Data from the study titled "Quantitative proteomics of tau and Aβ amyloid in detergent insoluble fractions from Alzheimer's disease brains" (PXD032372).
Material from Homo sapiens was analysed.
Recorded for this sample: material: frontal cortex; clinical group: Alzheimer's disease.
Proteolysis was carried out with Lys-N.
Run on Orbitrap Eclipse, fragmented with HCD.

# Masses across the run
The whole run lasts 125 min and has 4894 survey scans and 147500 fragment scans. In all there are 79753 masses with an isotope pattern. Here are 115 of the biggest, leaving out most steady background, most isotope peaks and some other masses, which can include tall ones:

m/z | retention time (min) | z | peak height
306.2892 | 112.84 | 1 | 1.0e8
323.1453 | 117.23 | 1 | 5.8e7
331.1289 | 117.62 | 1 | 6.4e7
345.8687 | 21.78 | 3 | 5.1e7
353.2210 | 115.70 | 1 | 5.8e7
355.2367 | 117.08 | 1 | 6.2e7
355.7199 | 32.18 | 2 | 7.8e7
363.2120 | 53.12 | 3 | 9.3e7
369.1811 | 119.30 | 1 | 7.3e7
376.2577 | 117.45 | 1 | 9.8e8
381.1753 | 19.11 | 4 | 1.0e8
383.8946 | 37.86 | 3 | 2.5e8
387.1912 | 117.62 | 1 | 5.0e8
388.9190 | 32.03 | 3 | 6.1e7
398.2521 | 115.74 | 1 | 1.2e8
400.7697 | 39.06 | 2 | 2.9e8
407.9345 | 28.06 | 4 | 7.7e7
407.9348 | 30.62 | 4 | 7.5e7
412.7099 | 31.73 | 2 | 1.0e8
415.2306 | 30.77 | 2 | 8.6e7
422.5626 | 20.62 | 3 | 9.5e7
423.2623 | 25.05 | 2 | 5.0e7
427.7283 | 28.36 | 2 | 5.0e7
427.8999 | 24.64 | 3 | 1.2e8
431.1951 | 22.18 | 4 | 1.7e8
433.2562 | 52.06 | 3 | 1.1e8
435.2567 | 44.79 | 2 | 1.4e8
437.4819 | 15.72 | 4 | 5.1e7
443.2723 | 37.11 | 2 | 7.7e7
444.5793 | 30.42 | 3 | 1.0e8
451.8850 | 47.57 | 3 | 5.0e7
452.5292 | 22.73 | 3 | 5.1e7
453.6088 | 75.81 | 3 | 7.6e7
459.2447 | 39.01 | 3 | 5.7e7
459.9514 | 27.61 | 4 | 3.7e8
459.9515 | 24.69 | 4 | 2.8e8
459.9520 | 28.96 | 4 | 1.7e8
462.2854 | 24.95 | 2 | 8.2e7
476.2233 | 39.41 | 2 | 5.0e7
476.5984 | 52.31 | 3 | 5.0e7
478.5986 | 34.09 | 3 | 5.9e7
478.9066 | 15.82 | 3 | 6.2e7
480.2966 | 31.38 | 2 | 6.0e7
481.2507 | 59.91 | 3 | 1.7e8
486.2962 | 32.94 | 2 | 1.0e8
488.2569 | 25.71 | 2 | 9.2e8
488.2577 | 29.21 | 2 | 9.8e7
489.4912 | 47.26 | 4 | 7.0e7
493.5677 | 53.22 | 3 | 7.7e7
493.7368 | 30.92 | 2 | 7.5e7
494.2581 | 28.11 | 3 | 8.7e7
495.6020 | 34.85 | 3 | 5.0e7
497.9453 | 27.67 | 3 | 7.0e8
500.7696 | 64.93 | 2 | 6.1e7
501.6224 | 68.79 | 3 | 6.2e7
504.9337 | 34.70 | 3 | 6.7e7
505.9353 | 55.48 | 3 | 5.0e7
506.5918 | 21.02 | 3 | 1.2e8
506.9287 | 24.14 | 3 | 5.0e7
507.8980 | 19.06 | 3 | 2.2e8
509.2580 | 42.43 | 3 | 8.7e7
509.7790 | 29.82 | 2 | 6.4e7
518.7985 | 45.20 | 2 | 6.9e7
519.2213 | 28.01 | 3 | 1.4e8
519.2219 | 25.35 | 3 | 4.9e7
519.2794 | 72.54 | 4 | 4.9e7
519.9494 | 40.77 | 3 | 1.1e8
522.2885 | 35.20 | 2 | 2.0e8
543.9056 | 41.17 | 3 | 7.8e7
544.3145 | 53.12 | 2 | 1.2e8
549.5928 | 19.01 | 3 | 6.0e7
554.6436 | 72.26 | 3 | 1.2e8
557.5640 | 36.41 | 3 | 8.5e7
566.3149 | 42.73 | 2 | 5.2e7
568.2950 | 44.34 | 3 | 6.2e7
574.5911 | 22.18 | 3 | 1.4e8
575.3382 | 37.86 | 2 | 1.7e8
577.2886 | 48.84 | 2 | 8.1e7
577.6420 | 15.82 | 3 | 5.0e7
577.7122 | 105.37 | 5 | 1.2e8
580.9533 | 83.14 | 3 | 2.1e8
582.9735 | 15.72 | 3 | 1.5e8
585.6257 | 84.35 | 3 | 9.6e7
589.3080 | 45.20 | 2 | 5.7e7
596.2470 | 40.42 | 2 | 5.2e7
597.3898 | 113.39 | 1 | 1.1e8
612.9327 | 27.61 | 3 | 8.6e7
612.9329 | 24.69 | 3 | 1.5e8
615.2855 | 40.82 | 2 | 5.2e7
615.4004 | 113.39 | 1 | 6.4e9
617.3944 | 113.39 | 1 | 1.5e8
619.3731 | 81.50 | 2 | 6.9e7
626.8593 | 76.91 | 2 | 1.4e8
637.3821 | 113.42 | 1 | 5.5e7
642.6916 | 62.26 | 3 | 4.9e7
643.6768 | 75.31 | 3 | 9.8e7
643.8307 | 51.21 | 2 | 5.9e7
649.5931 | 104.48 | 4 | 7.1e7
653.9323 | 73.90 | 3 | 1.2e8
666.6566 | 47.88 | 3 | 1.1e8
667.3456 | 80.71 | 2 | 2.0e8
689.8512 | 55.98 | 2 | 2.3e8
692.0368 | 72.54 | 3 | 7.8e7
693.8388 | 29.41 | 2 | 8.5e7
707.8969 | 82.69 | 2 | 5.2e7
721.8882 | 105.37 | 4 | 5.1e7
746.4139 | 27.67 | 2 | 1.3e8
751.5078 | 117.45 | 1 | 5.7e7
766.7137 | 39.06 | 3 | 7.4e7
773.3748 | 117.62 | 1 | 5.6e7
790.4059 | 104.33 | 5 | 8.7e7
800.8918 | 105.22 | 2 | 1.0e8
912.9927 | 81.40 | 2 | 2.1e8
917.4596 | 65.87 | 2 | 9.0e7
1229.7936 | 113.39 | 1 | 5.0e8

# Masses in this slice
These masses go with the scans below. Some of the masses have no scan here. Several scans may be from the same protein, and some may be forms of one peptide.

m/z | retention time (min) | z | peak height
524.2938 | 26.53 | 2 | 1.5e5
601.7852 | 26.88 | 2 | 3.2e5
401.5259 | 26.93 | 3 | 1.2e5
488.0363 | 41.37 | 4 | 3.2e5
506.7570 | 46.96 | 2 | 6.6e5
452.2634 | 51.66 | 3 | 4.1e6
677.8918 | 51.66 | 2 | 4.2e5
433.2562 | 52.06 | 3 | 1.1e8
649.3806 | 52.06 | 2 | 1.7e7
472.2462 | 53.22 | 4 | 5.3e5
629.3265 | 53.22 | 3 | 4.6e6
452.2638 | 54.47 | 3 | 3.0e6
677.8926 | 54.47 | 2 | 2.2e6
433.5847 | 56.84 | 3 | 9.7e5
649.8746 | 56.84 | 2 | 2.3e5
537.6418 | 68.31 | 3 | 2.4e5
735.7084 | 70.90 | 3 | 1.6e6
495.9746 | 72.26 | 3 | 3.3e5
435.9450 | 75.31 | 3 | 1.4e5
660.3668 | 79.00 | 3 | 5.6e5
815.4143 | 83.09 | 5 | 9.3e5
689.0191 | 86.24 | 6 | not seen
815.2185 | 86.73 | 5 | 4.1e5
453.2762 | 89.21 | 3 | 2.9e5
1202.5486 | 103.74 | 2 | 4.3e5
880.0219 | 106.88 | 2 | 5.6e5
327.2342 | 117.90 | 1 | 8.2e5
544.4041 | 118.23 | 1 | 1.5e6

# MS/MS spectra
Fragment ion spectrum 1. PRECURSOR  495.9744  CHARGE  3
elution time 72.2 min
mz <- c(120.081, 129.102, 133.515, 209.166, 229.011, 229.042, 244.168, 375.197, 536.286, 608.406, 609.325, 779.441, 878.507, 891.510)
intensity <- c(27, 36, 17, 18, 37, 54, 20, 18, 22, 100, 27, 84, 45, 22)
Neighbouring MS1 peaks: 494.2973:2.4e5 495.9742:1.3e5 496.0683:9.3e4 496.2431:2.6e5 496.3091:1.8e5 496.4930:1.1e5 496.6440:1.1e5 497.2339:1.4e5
Peak identities: 244.168 is y2 +PK, 609.325 is y5 +LDH, 779.441 is y7 +GL, 878.507 is y8 +V, 608.406 is b6, 129.102 is y1-H2O
Interpretation: KGIPVLVGLLDHPK (prob. 0.90)
Source protein: Catenin delta-1 (CTNND1, O60716)

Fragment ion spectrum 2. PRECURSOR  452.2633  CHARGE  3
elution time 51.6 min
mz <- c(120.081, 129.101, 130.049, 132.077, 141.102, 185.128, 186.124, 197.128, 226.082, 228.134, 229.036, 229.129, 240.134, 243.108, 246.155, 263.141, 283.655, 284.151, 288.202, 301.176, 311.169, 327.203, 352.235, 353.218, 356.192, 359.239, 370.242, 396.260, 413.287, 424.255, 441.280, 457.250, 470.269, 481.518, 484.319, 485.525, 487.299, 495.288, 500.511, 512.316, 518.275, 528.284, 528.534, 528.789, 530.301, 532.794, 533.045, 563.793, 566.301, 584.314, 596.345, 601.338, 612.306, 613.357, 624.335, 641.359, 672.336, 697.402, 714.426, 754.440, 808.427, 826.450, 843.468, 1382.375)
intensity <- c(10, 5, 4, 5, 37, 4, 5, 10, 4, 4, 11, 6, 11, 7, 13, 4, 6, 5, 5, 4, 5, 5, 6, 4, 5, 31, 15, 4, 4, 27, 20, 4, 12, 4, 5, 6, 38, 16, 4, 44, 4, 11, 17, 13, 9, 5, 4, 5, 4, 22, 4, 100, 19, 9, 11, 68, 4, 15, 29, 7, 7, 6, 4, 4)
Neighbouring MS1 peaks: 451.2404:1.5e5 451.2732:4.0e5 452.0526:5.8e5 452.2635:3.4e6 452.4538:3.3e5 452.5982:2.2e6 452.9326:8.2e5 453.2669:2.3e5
Peak identities: 246.155 is y2 +RA, 359.239 is y3 +L, 487.299 is y4 +Q, 601.338 is y5 +N, 301.176 is y5++, 714.426 is y6 +L, 843.468 is y7 +E, 186.124 is b1 +(+57.02)-K, 370.242 is b3 +AL, 441.280 is b4 +A, 512.316 is b5 +A, 641.359 is b6 +E, 754.440 is b7 +L, 229.129 is y2-NH3, 470.269 is y4-NH3, 584.314 is y5-NH3, 697.402 is y6-NH3, 826.450 is y7-NH3, 240.134 is b2-NH3, 120.081 is b2-H2O++, 352.235 is b3-H2O, 353.218 is b3-NH3, 424.255 is b4-NH3, 495.288 is b5-NH3, 624.335 is b6-NH3, 413.287 is a4, 484.319 is a5, 185.128 is internal AL, 228.134 is internal LN, 243.108 is internal NQ, 327.203 is internal ALAA, 356.192 is internal LNQ
Interpretation: (+57.02)-KALAAELNQLRA (prob. 0.85) or K(+57.02)ALAAELNQLRA (prob. 0.05)
Source protein: Glial fibrillary acidic protein (GFAP, P14136)

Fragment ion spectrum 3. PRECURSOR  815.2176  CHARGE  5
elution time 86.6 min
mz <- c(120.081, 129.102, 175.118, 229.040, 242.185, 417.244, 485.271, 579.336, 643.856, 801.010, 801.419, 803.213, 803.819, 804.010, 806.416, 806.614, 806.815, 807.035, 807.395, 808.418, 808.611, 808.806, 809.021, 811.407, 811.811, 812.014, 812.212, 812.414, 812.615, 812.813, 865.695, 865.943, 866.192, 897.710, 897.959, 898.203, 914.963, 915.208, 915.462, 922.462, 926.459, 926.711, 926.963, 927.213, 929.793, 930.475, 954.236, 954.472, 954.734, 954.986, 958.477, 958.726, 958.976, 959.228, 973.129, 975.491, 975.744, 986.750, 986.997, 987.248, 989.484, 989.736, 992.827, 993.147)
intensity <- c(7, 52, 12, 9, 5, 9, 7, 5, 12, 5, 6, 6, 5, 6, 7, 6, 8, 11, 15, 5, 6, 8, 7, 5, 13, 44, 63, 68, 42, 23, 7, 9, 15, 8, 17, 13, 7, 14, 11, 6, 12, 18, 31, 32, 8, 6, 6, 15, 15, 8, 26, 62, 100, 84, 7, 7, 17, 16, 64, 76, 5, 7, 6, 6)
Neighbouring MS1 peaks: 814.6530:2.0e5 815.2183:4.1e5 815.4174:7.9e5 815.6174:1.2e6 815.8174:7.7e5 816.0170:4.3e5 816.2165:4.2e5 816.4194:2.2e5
Peak identities: 175.118 is y1 +R, 417.244 is y3 +LE, 579.336 is y10++, 643.856 is y11++ +E, 954.472 is y25+++, 242.185 is b2 +KL, 485.271 is b4 +QD, 811.811 is p-NH3^5, 812.014 is p-NH3^5 isotope, 812.212 is p-NH3^5 2nd isotope, 812.414 is p-NH3^5 3rd isotope
Interpretation: KLQDETNLRLEAENNLAAYRQEADEATLARLDLER (prob. 0.60) or something else (prob. 0.40)
Source protein: Glial fibrillary acidic protein (GFAP, P14136), if the peptide is right

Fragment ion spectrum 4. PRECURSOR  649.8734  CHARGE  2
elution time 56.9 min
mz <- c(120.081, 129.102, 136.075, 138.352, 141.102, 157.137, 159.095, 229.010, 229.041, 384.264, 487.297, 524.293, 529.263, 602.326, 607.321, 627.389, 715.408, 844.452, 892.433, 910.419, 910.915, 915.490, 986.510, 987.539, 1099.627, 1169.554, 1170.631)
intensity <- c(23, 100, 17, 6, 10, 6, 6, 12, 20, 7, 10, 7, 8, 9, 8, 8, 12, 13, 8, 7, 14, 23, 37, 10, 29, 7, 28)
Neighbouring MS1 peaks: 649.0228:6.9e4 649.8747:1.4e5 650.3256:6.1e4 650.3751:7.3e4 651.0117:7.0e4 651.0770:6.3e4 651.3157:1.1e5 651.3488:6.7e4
Peak identities: 487.297 is y4, 602.326 is y5 +N(+0.98), 715.408 is y6 +L, 844.452 is y7 +E, 915.490 is y8 +A, 986.510 is y9 +A, 1099.627 is y10 +L, 1170.631 is y11 +A, 384.264 is b4
Interpretation: KALAAELN(+0.98)QLRA (prob. 0.95)
Source protein: Glial fibrillary acidic protein (GFAP, P14136)

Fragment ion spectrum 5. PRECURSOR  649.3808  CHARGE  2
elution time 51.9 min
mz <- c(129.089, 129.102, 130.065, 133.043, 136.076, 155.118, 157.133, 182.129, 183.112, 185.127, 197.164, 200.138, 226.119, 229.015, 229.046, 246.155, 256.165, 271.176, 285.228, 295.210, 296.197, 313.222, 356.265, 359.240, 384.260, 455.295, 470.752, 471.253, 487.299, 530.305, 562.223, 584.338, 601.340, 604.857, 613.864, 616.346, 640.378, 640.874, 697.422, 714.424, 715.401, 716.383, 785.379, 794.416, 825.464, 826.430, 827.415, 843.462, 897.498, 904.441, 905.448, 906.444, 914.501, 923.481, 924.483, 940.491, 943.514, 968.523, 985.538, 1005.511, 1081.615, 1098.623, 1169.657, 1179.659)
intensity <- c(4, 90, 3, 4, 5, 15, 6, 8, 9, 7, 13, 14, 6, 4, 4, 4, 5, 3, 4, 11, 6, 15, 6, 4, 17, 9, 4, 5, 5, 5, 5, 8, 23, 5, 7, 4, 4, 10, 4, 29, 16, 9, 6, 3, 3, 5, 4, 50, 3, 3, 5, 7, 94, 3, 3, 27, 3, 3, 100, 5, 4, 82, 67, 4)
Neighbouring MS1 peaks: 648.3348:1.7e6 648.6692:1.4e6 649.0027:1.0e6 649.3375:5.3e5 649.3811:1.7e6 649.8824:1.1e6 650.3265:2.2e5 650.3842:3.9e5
Against scan 2, this peptide measures about 57.02 Da lighter. Shared peaks include that scan's y2, y3, y4, y5, y6 and y7. Moved by the same mass: that scan's b3 to 313.222, b4 to 384.260, b5 to 455.295, b6 to 584.338, b7 to 697.422.
Peak identities: 246.155 is y2 +RA, 359.240 is y3 +L, 487.299 is y4 +Q, 601.340 is y5 +N, 714.424 is y6 +L, 843.462 is y7 +E, 914.501 is y8 +A, 985.538 is y9 +A, 1098.623 is y10 +L, 1169.657 is y11 +A, 200.138 is b2 +KA, 313.222 is b3 +L, 384.260 is b4 +A, 455.295 is b5 +A, 584.338 is b6 +E, 697.422 is b7 +L, 604.857 is b11++, 182.129 is b2-H2O, 183.112 is b2-NH3, 295.210 is b3-H2O, 296.197 is b3-NH3, 285.228 is a3, 356.265 is a4, 640.378 is p-H2O++, 640.874 is p-NH3++, 157.133 is internal AL-CO, 185.127 is internal AL, 256.165 is internal ALA
Interpretation: KALAAELNQLRA (prob. 0.99)
Source protein: Glial fibrillary acidic protein (GFAP, P14136)
Likely co-fragmented peptide: KITC(+57.02)LC(+57.02)QVPQNAANRGL, 3+, precursor 648.33. Ions: 530.305 is y5, 616.346 is b5, 904.441 is b7, 940.491 is y9

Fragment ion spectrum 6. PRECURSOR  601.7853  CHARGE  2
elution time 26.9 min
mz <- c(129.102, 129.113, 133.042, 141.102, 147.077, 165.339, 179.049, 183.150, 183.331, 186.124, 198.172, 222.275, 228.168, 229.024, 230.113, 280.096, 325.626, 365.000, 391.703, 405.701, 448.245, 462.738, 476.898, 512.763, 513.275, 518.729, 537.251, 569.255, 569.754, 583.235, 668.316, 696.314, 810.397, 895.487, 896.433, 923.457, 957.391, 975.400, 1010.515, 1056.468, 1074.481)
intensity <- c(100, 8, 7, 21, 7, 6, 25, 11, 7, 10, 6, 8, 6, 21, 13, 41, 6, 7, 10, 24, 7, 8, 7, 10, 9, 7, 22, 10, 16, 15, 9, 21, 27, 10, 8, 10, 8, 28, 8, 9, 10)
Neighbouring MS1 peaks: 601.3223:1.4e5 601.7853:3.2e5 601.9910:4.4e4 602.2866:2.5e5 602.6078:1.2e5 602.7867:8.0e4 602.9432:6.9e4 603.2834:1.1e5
Peak identities: 179.049 is y1 +C(+57.02), 280.096 is y2 +T, 975.400 is y8, 1074.481 is y9 +V, 228.168 is b2 +KV, 810.397 is b7, 405.701 is b7++, 512.763 is b9++ +IT, 957.391 is y8-H2O, 1056.468 is y9-H2O, 133.042 is C(cam) immonium
Interpretation: KVGEVC(+57.02)HITC(+57.02) (prob. 0.99)
Source protein: Peptidyl-prolyl cis-trans isomerase FKBP4 (FKBP4, Q02790)

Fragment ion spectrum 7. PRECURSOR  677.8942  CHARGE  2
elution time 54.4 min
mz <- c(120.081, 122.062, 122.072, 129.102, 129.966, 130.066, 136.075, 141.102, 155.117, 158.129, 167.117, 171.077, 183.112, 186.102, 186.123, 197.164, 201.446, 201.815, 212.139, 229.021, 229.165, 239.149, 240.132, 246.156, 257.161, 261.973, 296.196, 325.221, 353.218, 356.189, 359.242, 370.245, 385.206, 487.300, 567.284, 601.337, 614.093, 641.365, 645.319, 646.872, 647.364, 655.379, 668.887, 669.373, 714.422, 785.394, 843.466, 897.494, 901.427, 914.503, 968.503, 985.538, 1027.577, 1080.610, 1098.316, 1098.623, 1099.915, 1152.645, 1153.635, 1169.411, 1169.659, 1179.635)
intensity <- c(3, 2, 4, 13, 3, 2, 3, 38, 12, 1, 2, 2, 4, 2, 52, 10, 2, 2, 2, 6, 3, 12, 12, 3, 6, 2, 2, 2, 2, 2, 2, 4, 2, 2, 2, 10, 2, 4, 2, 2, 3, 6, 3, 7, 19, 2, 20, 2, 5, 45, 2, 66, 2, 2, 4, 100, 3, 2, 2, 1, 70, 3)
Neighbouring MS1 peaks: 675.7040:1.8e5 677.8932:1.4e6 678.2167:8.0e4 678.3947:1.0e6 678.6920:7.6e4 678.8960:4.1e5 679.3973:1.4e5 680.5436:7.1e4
Same neutral mass as scan 2, in a different charge state, but 3 min later. Shared peaks include that scan's b3, b6, y2, y3, y4, y5, y6 and y7.
Peak identities: 246.156 is y2 +RA, 359.242 is y3 +L, 487.300 is y4 +Q, 601.337 is y5 +N, 714.422 is y6 +L, 843.466 is y7 +E, 914.503 is y8 +A, 985.538 is y9 +A, 1098.623 is y10 +L, 1169.659 is y11 +A, 186.123 is b1 +(+57.02)-K, 257.161 is b2 +A, 370.245 is b3 +L, 641.365 is b6 +AAE, 968.503 is y9-NH3, 1080.610 is y10-H2O, 1152.645 is y11-NH3, 239.149 is b2-H2O, 240.132 is b2-NH3, 353.218 is b3-NH3, 158.129 is a1, 229.165 is a2, 668.887 is p-H2O++, 669.373 is p-NH3++, 385.206 is internal LAAE
Interpretation: (+57.02)-KALAAELNQLRA (prob. 0.70) or K(+57.02)ALAAELNQLRA (prob. 0.20)
Source protein: Glial fibrillary acidic protein (GFAP, P14136)

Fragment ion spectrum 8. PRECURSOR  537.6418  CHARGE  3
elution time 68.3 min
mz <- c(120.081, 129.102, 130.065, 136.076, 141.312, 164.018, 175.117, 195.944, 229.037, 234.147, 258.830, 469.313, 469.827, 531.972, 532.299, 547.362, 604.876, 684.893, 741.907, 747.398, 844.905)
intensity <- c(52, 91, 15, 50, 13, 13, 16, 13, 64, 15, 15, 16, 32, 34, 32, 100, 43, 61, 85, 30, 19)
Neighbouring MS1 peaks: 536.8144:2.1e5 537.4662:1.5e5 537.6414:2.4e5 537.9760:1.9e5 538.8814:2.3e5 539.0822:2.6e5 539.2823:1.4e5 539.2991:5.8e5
Peak identities: 175.117 is y1 +R, 469.313 is y8++, 547.362 is y10++ +GV, 604.876 is y11++ +D, 684.893 is y12++ +C(+57.02), 741.907 is y13++ +N, 531.972 is p-NH3+++
Interpretation: KNC(+57.02)DGVPALVRLLR (prob. 0.90)
Source protein: Catenin delta-1 (CTNND1, O60716)

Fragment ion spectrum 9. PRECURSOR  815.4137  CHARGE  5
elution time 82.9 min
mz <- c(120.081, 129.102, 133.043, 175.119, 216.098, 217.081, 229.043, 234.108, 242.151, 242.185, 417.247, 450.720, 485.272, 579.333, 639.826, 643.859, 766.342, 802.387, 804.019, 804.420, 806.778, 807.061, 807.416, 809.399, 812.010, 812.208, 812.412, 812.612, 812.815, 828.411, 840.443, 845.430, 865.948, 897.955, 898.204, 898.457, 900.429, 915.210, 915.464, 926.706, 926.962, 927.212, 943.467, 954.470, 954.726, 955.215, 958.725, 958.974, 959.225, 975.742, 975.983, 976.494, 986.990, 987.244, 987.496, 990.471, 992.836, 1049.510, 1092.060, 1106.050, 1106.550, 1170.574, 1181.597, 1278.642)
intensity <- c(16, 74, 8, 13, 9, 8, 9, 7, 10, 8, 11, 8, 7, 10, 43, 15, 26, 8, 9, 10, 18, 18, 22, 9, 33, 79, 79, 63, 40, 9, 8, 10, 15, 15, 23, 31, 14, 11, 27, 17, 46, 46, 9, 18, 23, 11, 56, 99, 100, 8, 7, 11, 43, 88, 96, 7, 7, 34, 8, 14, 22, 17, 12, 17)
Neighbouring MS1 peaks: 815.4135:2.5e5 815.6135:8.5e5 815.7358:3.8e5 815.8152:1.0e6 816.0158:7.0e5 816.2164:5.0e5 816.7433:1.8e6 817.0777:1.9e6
Peak identities: 175.119 is y1 +R, 417.247 is y3 +LE, 579.333 is y10++, 643.859 is y11++ +E, 954.470 is y25+++, 242.185 is b2 +KL, 485.272 is b4 +QD, 943.467 is b8, 828.411 is b14++, 812.010 is p-NH3^5, 812.208 is p-NH3^5 isotope, 812.412 is p-NH3^5 2nd isotope, 812.612 is p-NH3^5 3rd isotope
Interpretation: KLQDETN(+0.98)LRLEAENNLAAYRQEADEATLARLDLER (prob. 0.50) or KLQDETNLRLEAEN(+0.98)NLAAYRQEADEATLARLDLER (prob. 0.20) or something else (prob. 0.30)
Source protein: Glial fibrillary acidic protein (GFAP, P14136), if the peptide is right

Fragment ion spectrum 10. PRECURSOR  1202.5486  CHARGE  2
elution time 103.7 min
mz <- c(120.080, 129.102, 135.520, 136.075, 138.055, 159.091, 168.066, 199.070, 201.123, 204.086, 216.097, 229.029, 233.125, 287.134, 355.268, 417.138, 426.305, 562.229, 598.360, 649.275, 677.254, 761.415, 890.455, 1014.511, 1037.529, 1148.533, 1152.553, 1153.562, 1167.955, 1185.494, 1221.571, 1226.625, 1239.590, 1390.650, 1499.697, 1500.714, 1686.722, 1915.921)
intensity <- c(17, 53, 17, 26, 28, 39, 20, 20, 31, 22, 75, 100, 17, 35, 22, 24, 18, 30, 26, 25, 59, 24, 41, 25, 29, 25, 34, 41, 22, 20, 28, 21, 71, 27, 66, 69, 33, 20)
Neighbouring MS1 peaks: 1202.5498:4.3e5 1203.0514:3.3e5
Peak identities: 355.268 is b3 +KIL, 426.305 is b4 +A, 761.415 is b7 +GDY, 890.455 is b8 +E, 1037.529 is b9 +F, 1152.553 is b10 +D, 1239.590 is b11 +S, 1499.697 is b13 +PY, 1221.571 is b11-H2O, 287.134 is internal SQA, 417.138 is internal WDD, 562.229 is internal PYWD, 677.254 is internal PYWDD, 120.080 is F immonium, 136.075 is Y immonium, 159.091 is W immonium, 1153.562 is b10 isotope, 1500.714 is b13 isotope
Interpretation: KILAGDYEFDSPYWDDISQAA (prob. 0.90)
Source protein: CaM kinase-like vesicle-associated protein (CAMKV, Q8NCB2)

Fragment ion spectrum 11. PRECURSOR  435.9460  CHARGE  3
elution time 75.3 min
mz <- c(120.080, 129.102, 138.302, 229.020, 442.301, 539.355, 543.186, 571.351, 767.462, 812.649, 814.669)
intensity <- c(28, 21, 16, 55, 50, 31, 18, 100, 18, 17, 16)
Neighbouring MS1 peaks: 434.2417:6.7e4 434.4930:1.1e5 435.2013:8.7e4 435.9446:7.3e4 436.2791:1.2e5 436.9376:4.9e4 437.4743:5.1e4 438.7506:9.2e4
Peak identities: 571.351 is y5, 442.301 is b4, 539.355 is b5 +P
Interpretation: KSLIPPVPRISV (prob. 0.90)
Source protein: Vexin (VXN, Q8TAG6)

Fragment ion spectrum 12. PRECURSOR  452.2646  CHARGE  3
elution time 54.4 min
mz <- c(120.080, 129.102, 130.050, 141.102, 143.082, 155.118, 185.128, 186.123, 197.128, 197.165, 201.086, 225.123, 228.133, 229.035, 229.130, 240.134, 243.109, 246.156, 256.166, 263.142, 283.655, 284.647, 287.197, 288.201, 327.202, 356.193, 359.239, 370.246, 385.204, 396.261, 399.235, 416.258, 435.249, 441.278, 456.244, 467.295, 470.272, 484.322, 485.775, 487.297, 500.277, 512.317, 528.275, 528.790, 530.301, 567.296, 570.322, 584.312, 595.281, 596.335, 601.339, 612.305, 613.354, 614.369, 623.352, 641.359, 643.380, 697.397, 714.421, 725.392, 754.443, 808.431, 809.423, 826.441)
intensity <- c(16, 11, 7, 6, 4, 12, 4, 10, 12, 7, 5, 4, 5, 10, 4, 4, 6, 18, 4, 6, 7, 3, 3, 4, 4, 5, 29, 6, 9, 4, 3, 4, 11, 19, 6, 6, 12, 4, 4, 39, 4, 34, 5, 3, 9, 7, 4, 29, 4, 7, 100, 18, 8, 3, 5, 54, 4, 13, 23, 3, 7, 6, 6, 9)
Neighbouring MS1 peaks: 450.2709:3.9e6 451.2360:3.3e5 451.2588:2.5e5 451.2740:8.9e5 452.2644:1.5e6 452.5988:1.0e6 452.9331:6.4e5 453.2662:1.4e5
Same precursor as scan 2, but 3 min later. Shared peaks include scan 2's b5, b6, b7, y2, y3, y4, y5 and y6.
Peak identities: 246.156 is y2 +RA, 359.239 is y3 +L, 487.297 is y4 +Q, 601.339 is y5 +N, 714.421 is y6 +L, 186.123 is b1 +(+57.02)-K, 370.246 is b3 +AL, 441.278 is b4 +A, 512.317 is b5 +A, 641.359 is b6 +E, 754.443 is b7 +L, 229.130 is y2-NH3, 470.272 is y4-NH3, 584.312 is y5-NH3, 697.397 is y6-NH3, 826.441 is y7-NH3, 240.134 is b2-NH3, 120.080 is b2-H2O++, 623.352 is b6-H2O, 484.322 is a5, 143.082 is internal AA, 185.128 is internal AL, 201.086 is internal AE, 228.133 is internal LN, 243.109 is internal NQ, 256.166 is internal ALA, 327.202 is internal ALAA, 356.193 is internal LNQ, 385.204 is internal LAAE
Interpretation: (+57.02)-KALAAELNQLRA (prob. 0.65) or K(+57.02)ALAAELNQLRA (prob. 0.20)
Source protein: Glial fibrillary acidic protein (GFAP, P14136)

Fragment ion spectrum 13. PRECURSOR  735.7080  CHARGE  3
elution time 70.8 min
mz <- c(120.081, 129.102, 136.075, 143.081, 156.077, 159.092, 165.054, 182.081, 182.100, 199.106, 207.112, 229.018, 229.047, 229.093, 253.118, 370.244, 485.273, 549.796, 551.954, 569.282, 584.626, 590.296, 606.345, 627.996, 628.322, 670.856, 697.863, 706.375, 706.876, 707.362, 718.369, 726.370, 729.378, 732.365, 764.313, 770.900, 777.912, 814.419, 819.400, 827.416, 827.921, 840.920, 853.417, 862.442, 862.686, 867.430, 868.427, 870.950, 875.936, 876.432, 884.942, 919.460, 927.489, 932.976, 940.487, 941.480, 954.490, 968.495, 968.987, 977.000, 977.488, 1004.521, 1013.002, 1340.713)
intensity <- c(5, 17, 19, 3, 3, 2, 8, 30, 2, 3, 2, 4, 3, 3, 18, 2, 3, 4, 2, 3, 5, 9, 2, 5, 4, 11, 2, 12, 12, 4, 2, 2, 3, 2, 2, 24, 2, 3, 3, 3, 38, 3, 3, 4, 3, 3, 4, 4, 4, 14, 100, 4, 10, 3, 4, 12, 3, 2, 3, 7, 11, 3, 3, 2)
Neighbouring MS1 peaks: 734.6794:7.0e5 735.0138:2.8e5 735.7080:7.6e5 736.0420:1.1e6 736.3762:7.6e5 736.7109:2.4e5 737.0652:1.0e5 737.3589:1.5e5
Peak identities: 182.081 is y1 +Y, 253.118 is y2 +A, 370.244 is b3 +KLQ, 485.273 is b4 +D, 549.796 is b9++, 606.345 is b10++ +L, 1340.713 is b11 +E, 670.856 is b11++, 706.375 is b12++ +A, 770.900 is b13++ +E, 827.921 is b14++ +N, 884.942 is b15++ +N, 941.480 is b16++ +L, 977.000 is b17++ +A, 697.863 is b12-NH3++, 819.400 is b14-NH3++, 875.936 is b15-H2O++, 876.432 is b15-NH3++, 932.976 is b16-NH3++, 968.495 is b17-NH3++, 143.081 is internal AA, 229.093 is internal NN, 136.075 is Y immonium, 706.876 is b12++ isotope
Interpretation: KLQDETNLRLEAENNLAAY (prob. 0.99)
Source protein: Glial fibrillary acidic protein (GFAP, P14136)

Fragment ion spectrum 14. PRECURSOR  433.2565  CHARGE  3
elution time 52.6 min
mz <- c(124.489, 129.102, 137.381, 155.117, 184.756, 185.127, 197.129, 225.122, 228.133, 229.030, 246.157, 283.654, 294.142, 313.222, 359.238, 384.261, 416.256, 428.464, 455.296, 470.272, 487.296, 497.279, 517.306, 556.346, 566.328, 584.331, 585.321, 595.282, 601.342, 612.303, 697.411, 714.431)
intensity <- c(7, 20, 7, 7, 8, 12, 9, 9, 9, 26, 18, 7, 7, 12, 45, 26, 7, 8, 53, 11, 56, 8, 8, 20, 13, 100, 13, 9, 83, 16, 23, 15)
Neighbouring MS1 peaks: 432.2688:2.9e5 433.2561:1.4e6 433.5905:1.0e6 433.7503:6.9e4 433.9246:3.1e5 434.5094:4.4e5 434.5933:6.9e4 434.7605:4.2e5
Same neutral mass as scan 5, at another charge. The peaks in common include that scan's b5, b6, b7, y2, y3, y4, y5 and y6.
Peak identities: 246.157 is y2 +RA, 359.238 is y3 +L, 487.296 is y4 +Q, 601.342 is y5 +N, 714.431 is y6 +L, 313.222 is b3 +KAL, 384.261 is b4 +A, 455.296 is b5 +A, 584.331 is b6 +E, 697.411 is b7 +L, 470.272 is b9++ +NQ, 566.328 is b6-H2O, 556.346 is a6, 185.127 is internal AL, 228.133 is internal LN
Interpretation: KALAAELNQLRA (prob. 0.99)
Source protein: Glial fibrillary acidic protein (GFAP, P14136)

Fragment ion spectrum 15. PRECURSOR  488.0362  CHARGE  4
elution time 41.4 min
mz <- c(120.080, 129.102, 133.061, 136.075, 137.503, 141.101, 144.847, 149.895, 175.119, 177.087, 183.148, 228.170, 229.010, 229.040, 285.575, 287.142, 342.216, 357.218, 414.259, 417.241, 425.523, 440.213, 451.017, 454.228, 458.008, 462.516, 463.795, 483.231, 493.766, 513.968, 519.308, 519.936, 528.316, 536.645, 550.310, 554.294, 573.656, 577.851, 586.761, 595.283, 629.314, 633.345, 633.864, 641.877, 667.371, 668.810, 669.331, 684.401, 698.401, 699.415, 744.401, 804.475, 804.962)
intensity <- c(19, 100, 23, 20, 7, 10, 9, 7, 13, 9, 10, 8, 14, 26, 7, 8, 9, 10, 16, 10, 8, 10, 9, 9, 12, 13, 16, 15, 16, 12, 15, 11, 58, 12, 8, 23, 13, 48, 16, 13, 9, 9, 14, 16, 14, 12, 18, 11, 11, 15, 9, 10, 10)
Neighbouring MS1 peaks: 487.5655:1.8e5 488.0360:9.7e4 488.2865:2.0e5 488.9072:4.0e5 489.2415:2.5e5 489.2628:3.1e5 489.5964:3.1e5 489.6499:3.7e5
Peak identities: 175.119 is y1 +R, 699.415 is y6, 414.259 is y7++ +K, 463.795 is y8++ +V, 528.316 is y9++ +E, 577.851 is y10++ +V, 641.877 is y11++ +Q, 804.475 is y14++ +PDL, 536.645 is y14+++, 228.170 is b2 +KV, 342.216 is b3 +N, 554.294 is b5 +PD, 667.371 is b6 +L, 519.308 is y9-H2O++, 440.213 is internal NPDL, 454.228 is internal PDLQ
Interpretation: KVNPDLQVEVKPSIRAR (prob. 0.99)
Source protein: Zinc finger RNA-binding protein (ZFR, Q96KR1)

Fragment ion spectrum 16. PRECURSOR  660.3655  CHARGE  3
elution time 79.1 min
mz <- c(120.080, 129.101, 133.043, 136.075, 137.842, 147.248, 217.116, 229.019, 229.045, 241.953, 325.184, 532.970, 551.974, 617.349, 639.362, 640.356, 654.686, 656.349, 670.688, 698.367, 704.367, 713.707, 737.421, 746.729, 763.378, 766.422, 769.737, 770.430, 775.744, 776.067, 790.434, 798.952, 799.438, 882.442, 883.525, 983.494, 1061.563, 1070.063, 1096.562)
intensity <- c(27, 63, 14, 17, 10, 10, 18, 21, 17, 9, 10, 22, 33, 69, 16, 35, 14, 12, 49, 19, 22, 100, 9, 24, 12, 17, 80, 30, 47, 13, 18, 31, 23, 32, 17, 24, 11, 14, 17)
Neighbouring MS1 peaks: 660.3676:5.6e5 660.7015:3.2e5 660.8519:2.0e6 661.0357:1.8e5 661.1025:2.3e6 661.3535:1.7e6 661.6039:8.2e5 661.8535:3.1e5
Peak identities: 639.362 is y5, 882.442 is y7 +NE, 983.494 is y8 +T, 1096.562 is y9 +L, 698.367 is y12++ +ADL, 790.434 is y14++ +AI, 770.430 is b8, 883.525 is b9 +L, 654.686 is p-NH3+++
Interpretation: KALSAIADLLTNEHERVV (prob. 0.90)
Source protein: Catenin delta-1 (CTNND1, O60716)

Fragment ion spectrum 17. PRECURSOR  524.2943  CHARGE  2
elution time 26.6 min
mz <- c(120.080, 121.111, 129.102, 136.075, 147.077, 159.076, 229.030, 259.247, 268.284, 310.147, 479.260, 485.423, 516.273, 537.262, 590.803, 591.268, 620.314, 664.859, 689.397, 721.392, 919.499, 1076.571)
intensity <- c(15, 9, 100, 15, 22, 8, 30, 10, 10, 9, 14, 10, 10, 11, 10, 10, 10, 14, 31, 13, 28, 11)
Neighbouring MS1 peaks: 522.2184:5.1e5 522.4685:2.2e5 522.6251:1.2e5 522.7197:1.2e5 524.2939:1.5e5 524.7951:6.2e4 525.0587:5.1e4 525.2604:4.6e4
Peak identities: 147.077 is y1 +Q, 479.260 is y4 +KGF, 689.397 is y6 +PI, 919.499 is y8 +TE, 120.080 is F immonium
Interpretation: KTEPIKGFQ (prob. 0.99)
Source protein: Lipoamide acyltransferase component of branched-chain alpha-keto acid dehydrogenase complex, mitochondrial (DBT, P11182)

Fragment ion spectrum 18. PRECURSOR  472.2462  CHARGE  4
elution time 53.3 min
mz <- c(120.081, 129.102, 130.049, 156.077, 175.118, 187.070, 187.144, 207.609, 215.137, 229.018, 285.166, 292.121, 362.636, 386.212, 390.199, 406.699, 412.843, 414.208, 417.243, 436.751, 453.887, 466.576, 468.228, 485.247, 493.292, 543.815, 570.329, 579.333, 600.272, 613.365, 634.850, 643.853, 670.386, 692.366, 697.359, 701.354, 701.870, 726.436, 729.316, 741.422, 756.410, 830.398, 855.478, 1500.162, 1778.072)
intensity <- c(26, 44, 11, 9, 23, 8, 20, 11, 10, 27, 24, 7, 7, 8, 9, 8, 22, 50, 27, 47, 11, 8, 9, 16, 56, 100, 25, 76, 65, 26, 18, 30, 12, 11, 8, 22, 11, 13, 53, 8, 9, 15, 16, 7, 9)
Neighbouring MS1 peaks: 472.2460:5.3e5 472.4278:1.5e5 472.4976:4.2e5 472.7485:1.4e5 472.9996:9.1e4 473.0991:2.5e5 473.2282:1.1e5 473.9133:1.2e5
Peak identities: 175.118 is y1 +R, 417.243 is y3 +LE, 436.751 is y7++, 493.292 is y8++ +L, 543.815 is y9++ +T, 579.333 is y10++ +A, 643.853 is y11++ +E, 285.166 is b2 +RQ, 414.208 is b3 +E, 207.609 is b3++, 485.247 is b4 +A, 600.272 is b5 +D, 729.316 is b6 +E, 570.329 is y10-H2O++, 634.850 is y11-H2O++, 692.366 is y12-H2O++, 292.121 is b5-NH3++, 386.212 is a3, 187.070 is internal AD, 187.144 is internal TL-CO, 215.137 is internal TL
Interpretation: RQEADEATLARLDLER (prob. 0.99)
Source protein: Glial fibrillary acidic protein (GFAP, P14136)

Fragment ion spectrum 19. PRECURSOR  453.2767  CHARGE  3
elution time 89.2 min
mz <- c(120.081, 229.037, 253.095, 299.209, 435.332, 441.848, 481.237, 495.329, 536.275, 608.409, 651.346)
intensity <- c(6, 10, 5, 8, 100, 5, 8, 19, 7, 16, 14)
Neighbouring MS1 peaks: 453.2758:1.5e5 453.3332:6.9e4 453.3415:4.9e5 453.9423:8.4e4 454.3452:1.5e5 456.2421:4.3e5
Against scan 1, the neutral mass is about 128.09 Da lighter. Shared peaks include that scan's b6. Moved by the same mass: scan 1's y5 to 481.237 (y4 here), y7 to 651.346 (y6 here).
Peak identities: 481.237 is y4, 651.346 is y6 +GL, 299.209 is b3 +KGI, 495.329 is b5 +PV, 608.409 is b6 +L
Interpretation: KGIPVLVGLLDHP (prob. 0.90)
Source protein: Catenin delta-1 (CTNND1, O60716)

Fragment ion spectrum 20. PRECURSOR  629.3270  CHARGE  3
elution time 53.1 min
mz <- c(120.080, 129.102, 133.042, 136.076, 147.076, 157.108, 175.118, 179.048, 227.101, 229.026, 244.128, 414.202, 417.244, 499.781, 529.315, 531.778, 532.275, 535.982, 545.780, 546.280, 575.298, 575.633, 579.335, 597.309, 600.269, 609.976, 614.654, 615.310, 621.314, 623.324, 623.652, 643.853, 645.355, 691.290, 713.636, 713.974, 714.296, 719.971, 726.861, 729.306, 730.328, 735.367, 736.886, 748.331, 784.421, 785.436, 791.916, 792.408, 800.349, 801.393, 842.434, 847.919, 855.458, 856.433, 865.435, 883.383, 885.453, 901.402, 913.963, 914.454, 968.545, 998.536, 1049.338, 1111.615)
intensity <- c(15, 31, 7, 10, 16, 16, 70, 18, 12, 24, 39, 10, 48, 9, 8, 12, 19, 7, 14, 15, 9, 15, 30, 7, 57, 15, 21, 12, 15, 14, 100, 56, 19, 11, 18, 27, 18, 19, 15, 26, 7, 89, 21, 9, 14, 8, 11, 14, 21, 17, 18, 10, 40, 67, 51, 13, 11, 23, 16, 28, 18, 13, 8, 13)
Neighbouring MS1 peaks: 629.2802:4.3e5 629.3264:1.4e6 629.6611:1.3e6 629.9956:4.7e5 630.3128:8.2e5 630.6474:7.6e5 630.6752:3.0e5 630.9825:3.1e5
Same neutral mass as scan 18, at another charge and at about the same time. The peaks in common include that scan's b3, b5, b6, y1, y3, y10++ and y11++.
Peak identities: 175.118 is y1 +R, 417.244 is y3 +LE, 532.275 is y4 +D, 645.355 is y5 +L, 579.335 is y10++, 643.853 is y11++ +E, 736.886 is y13++ +AD, 865.435 is y15++ +QE, 414.202 is b3 +RQE, 600.269 is b5 +AD, 729.306 is b6 +E, 800.349 is b7 +A, 901.402 is b8 +T, 621.314 is b11++ +LAR, 735.367 is b13++ +LD, 791.916 is b14++ +L, 856.433 is b15++ +E, 157.108 is y1-H2O, 784.421 is y6-NH3, 855.458 is y7-NH3, 968.545 is y8-NH3, 792.408 is y14-H2O++, 883.383 is b8-H2O, 726.861 is b13-NH3++, 847.919 is b15-NH3++, 623.324 is p-H2O+++, 623.652 is p-NH3+++
Interpretation: RQEADEATLARLDLER (prob. 0.99)
Source protein: Glial fibrillary acidic protein (GFAP, P14136)

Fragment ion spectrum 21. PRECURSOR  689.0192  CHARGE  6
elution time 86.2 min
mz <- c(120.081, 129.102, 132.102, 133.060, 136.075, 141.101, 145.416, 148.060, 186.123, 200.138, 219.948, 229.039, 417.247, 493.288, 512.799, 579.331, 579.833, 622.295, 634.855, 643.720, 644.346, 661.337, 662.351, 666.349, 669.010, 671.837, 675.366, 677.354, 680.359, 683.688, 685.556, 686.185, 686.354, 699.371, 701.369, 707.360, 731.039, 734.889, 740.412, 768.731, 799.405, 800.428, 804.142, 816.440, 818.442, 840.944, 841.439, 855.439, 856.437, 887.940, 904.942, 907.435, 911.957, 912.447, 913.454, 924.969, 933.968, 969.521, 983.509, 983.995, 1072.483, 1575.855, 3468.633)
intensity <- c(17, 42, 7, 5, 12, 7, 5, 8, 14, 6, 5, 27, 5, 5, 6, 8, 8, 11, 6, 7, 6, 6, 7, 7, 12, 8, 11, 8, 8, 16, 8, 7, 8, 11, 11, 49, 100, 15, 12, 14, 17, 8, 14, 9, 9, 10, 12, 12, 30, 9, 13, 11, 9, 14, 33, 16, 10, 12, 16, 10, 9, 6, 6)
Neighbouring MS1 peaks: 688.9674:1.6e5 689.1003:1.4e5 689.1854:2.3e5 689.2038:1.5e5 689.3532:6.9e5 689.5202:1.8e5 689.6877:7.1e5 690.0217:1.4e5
Peak identities: 417.247 is y3 +LER, 493.288 is y8++, 579.331 is y10++ +AT, 701.369 is y12++ +DE, 683.688 is y17+++, 707.360 is y18+++ +A, 731.039 is y19+++ +A, 768.731 is y20+++ +L, 634.855 is b10++, 699.371 is b11++ +E, 734.889 is b12++ +A, 799.405 is b13++ +E, 856.437 is b14++ +N, 913.454 is b15++ +N, 904.942 is b15-NH3++, 686.185 is p-NH3^6, 136.075 is Y immonium, 579.833 is y10++ isotope, 686.354 is p-NH3^6 isotope
Interpretation: KLQD(+57.02)ETNLRLEAENNLAAYRQEADEATLARLDLER (prob. 0.10) or K(+57.02)LQDETNLRLEAENNLAAYRQEADEATLARLDLER (prob. 0.10) or KLQDE(+57.02)TNLRLEAENNLAAYRQEADEATLARLDLER (prob. 0.05) or (+57.02)-KLQDETNLRLEAENNLAAYRQEADEATLARLDLER (prob. 0.05) or something else (prob. 0.70)
Source protein: Glial fibrillary acidic protein (GFAP, P14136), if the peptide is right

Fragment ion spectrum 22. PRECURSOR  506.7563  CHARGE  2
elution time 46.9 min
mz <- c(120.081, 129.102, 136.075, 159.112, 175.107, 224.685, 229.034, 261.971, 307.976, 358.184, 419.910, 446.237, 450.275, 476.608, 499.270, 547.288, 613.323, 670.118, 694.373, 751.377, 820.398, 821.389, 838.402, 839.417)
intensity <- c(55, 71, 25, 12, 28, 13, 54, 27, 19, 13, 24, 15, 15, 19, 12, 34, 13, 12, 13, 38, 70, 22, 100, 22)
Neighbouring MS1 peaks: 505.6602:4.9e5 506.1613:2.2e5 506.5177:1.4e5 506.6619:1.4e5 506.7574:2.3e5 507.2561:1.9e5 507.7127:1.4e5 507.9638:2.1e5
Peak identities: 175.107 is y2 +VG, 547.288 is b5, 751.377 is b7 +FG, 838.402 is b8 +S, 820.398 is b8-H2O, 821.389 is b8-NH3, 120.081 is F immonium, 136.075 is Y immonium
Interpretation: KPSYAFGSVG (prob. 0.90)
Source protein: Peptidyl-prolyl cis-trans isomerase FKBP4 (FKBP4, Q02790)

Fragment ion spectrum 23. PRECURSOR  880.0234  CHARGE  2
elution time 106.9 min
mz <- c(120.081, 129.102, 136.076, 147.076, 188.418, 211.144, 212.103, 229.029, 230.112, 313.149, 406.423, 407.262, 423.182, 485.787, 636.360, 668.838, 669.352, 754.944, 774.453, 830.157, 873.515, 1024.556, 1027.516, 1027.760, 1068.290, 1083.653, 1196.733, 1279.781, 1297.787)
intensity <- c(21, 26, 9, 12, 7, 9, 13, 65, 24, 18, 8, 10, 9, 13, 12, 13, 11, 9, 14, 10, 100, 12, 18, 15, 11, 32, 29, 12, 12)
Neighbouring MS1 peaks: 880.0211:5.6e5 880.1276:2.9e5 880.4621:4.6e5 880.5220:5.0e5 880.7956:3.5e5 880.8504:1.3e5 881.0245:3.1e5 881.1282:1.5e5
Peak identities: 774.453 is b7, 873.515 is b8 +V, 485.787 is b9++ +P, 1083.653 is b10 +I, 1196.733 is b11 +L, 1297.787 is b12 +T, 1279.781 is b12-H2O, 754.944 is b14-H2O++, 211.144 is internal PI, 212.103 is internal TQ-H2O, 230.112 is internal TQ, 136.076 is Y immonium
Interpretation: KGALQYLVPILTQTLT (prob. 0.90)
Source protein: Importin subunit beta-1 (KPNB1, Q14974)

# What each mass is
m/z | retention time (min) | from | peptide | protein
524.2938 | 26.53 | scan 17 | KTEPIKGFQ | DBT
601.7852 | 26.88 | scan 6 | KVGEVC(+57.02)HITC(+57.02) | FKBP4
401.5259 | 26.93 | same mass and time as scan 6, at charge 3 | KVGEVC(+57.02)HITC(+57.02) | FKBP4
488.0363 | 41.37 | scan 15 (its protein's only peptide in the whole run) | KVNPDLQVEVKPSIRAR | ZFR (rests on one peptide)
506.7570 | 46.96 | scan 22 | KPSYAFGSVG | FKBP4
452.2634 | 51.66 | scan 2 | (+57.02)-KALAAELNQLRA (site uncertain) | GFAP
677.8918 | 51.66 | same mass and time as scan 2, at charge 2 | (+57.02)-KALAAELNQLRA (site uncertain) | GFAP
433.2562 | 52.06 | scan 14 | KALAAELNQLRA | GFAP
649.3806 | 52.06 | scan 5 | KALAAELNQLRA | GFAP
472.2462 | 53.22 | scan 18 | RQEADEATLARLDLER | GFAP
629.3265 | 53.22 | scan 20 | RQEADEATLARLDLER | GFAP
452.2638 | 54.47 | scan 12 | (+57.02)-KALAAELNQLRA (site uncertain) | GFAP
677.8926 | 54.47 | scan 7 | (+57.02)-KALAAELNQLRA (site uncertain) | GFAP
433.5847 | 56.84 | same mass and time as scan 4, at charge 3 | KALAAELN(+0.98)QLRA | GFAP
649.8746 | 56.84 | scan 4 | KALAAELN(+0.98)QLRA | GFAP
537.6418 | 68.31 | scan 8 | KNC(+57.02)DGVPALVRLLR | CTNND1
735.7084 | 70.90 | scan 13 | KLQDETNLRLEAENNLAAY | GFAP
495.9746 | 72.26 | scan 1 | KGIPVLVGLLDHPK | CTNND1
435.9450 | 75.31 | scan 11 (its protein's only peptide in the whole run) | KSLIPPVPRISV | VXN (rests on one peptide)
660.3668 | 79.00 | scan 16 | KALSAIADLLTNEHERVV | CTNND1
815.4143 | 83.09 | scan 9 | KLQDETN(+0.98)LRLEAENNLAAYRQEADEATLARLDLER (uncertain) | GFAP, if the peptide is right
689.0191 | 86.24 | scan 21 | KLQD(+57.02)ETNLRLEAENNLAAYRQEADEATLARLDLER (only a guess) | GFAP, if the peptide is right
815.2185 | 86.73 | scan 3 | KLQDETNLRLEAENNLAAYRQEADEATLARLDLER (uncertain) | GFAP, if the peptide is right
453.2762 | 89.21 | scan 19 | KGIPVLVGLLDHP | CTNND1
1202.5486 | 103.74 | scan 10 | KILAGDYEFDSPYWDDISQAA | CAMKV
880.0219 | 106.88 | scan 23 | KGALQYLVPILTQTLT | KPNB1
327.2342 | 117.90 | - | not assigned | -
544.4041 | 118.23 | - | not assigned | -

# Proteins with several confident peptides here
- Scans 1, 8, 16 and 19: 4 peptides of Catenin delta-1 (CTNND1, O60716). These scans cover residues 408-421, 448-461 and 710-727 of its 968 residues.
- Scans 2, 4, 5, 7, 12, 13, 14, 18 and 20: 3 peptides of Glial fibrillary acidic protein (GFAP, P14136). These scans cover residues 95-106 and 154-188 of its 432 residues. Scans 3, 9 and 21 may belong here too.
- Scans 6 and 22: 2 peptides of Peptidyl-prolyl cis-trans isomerase FKBP4 (FKBP4, Q02790). These scans cover residues 98-107 and 222-231 of its 459 residues.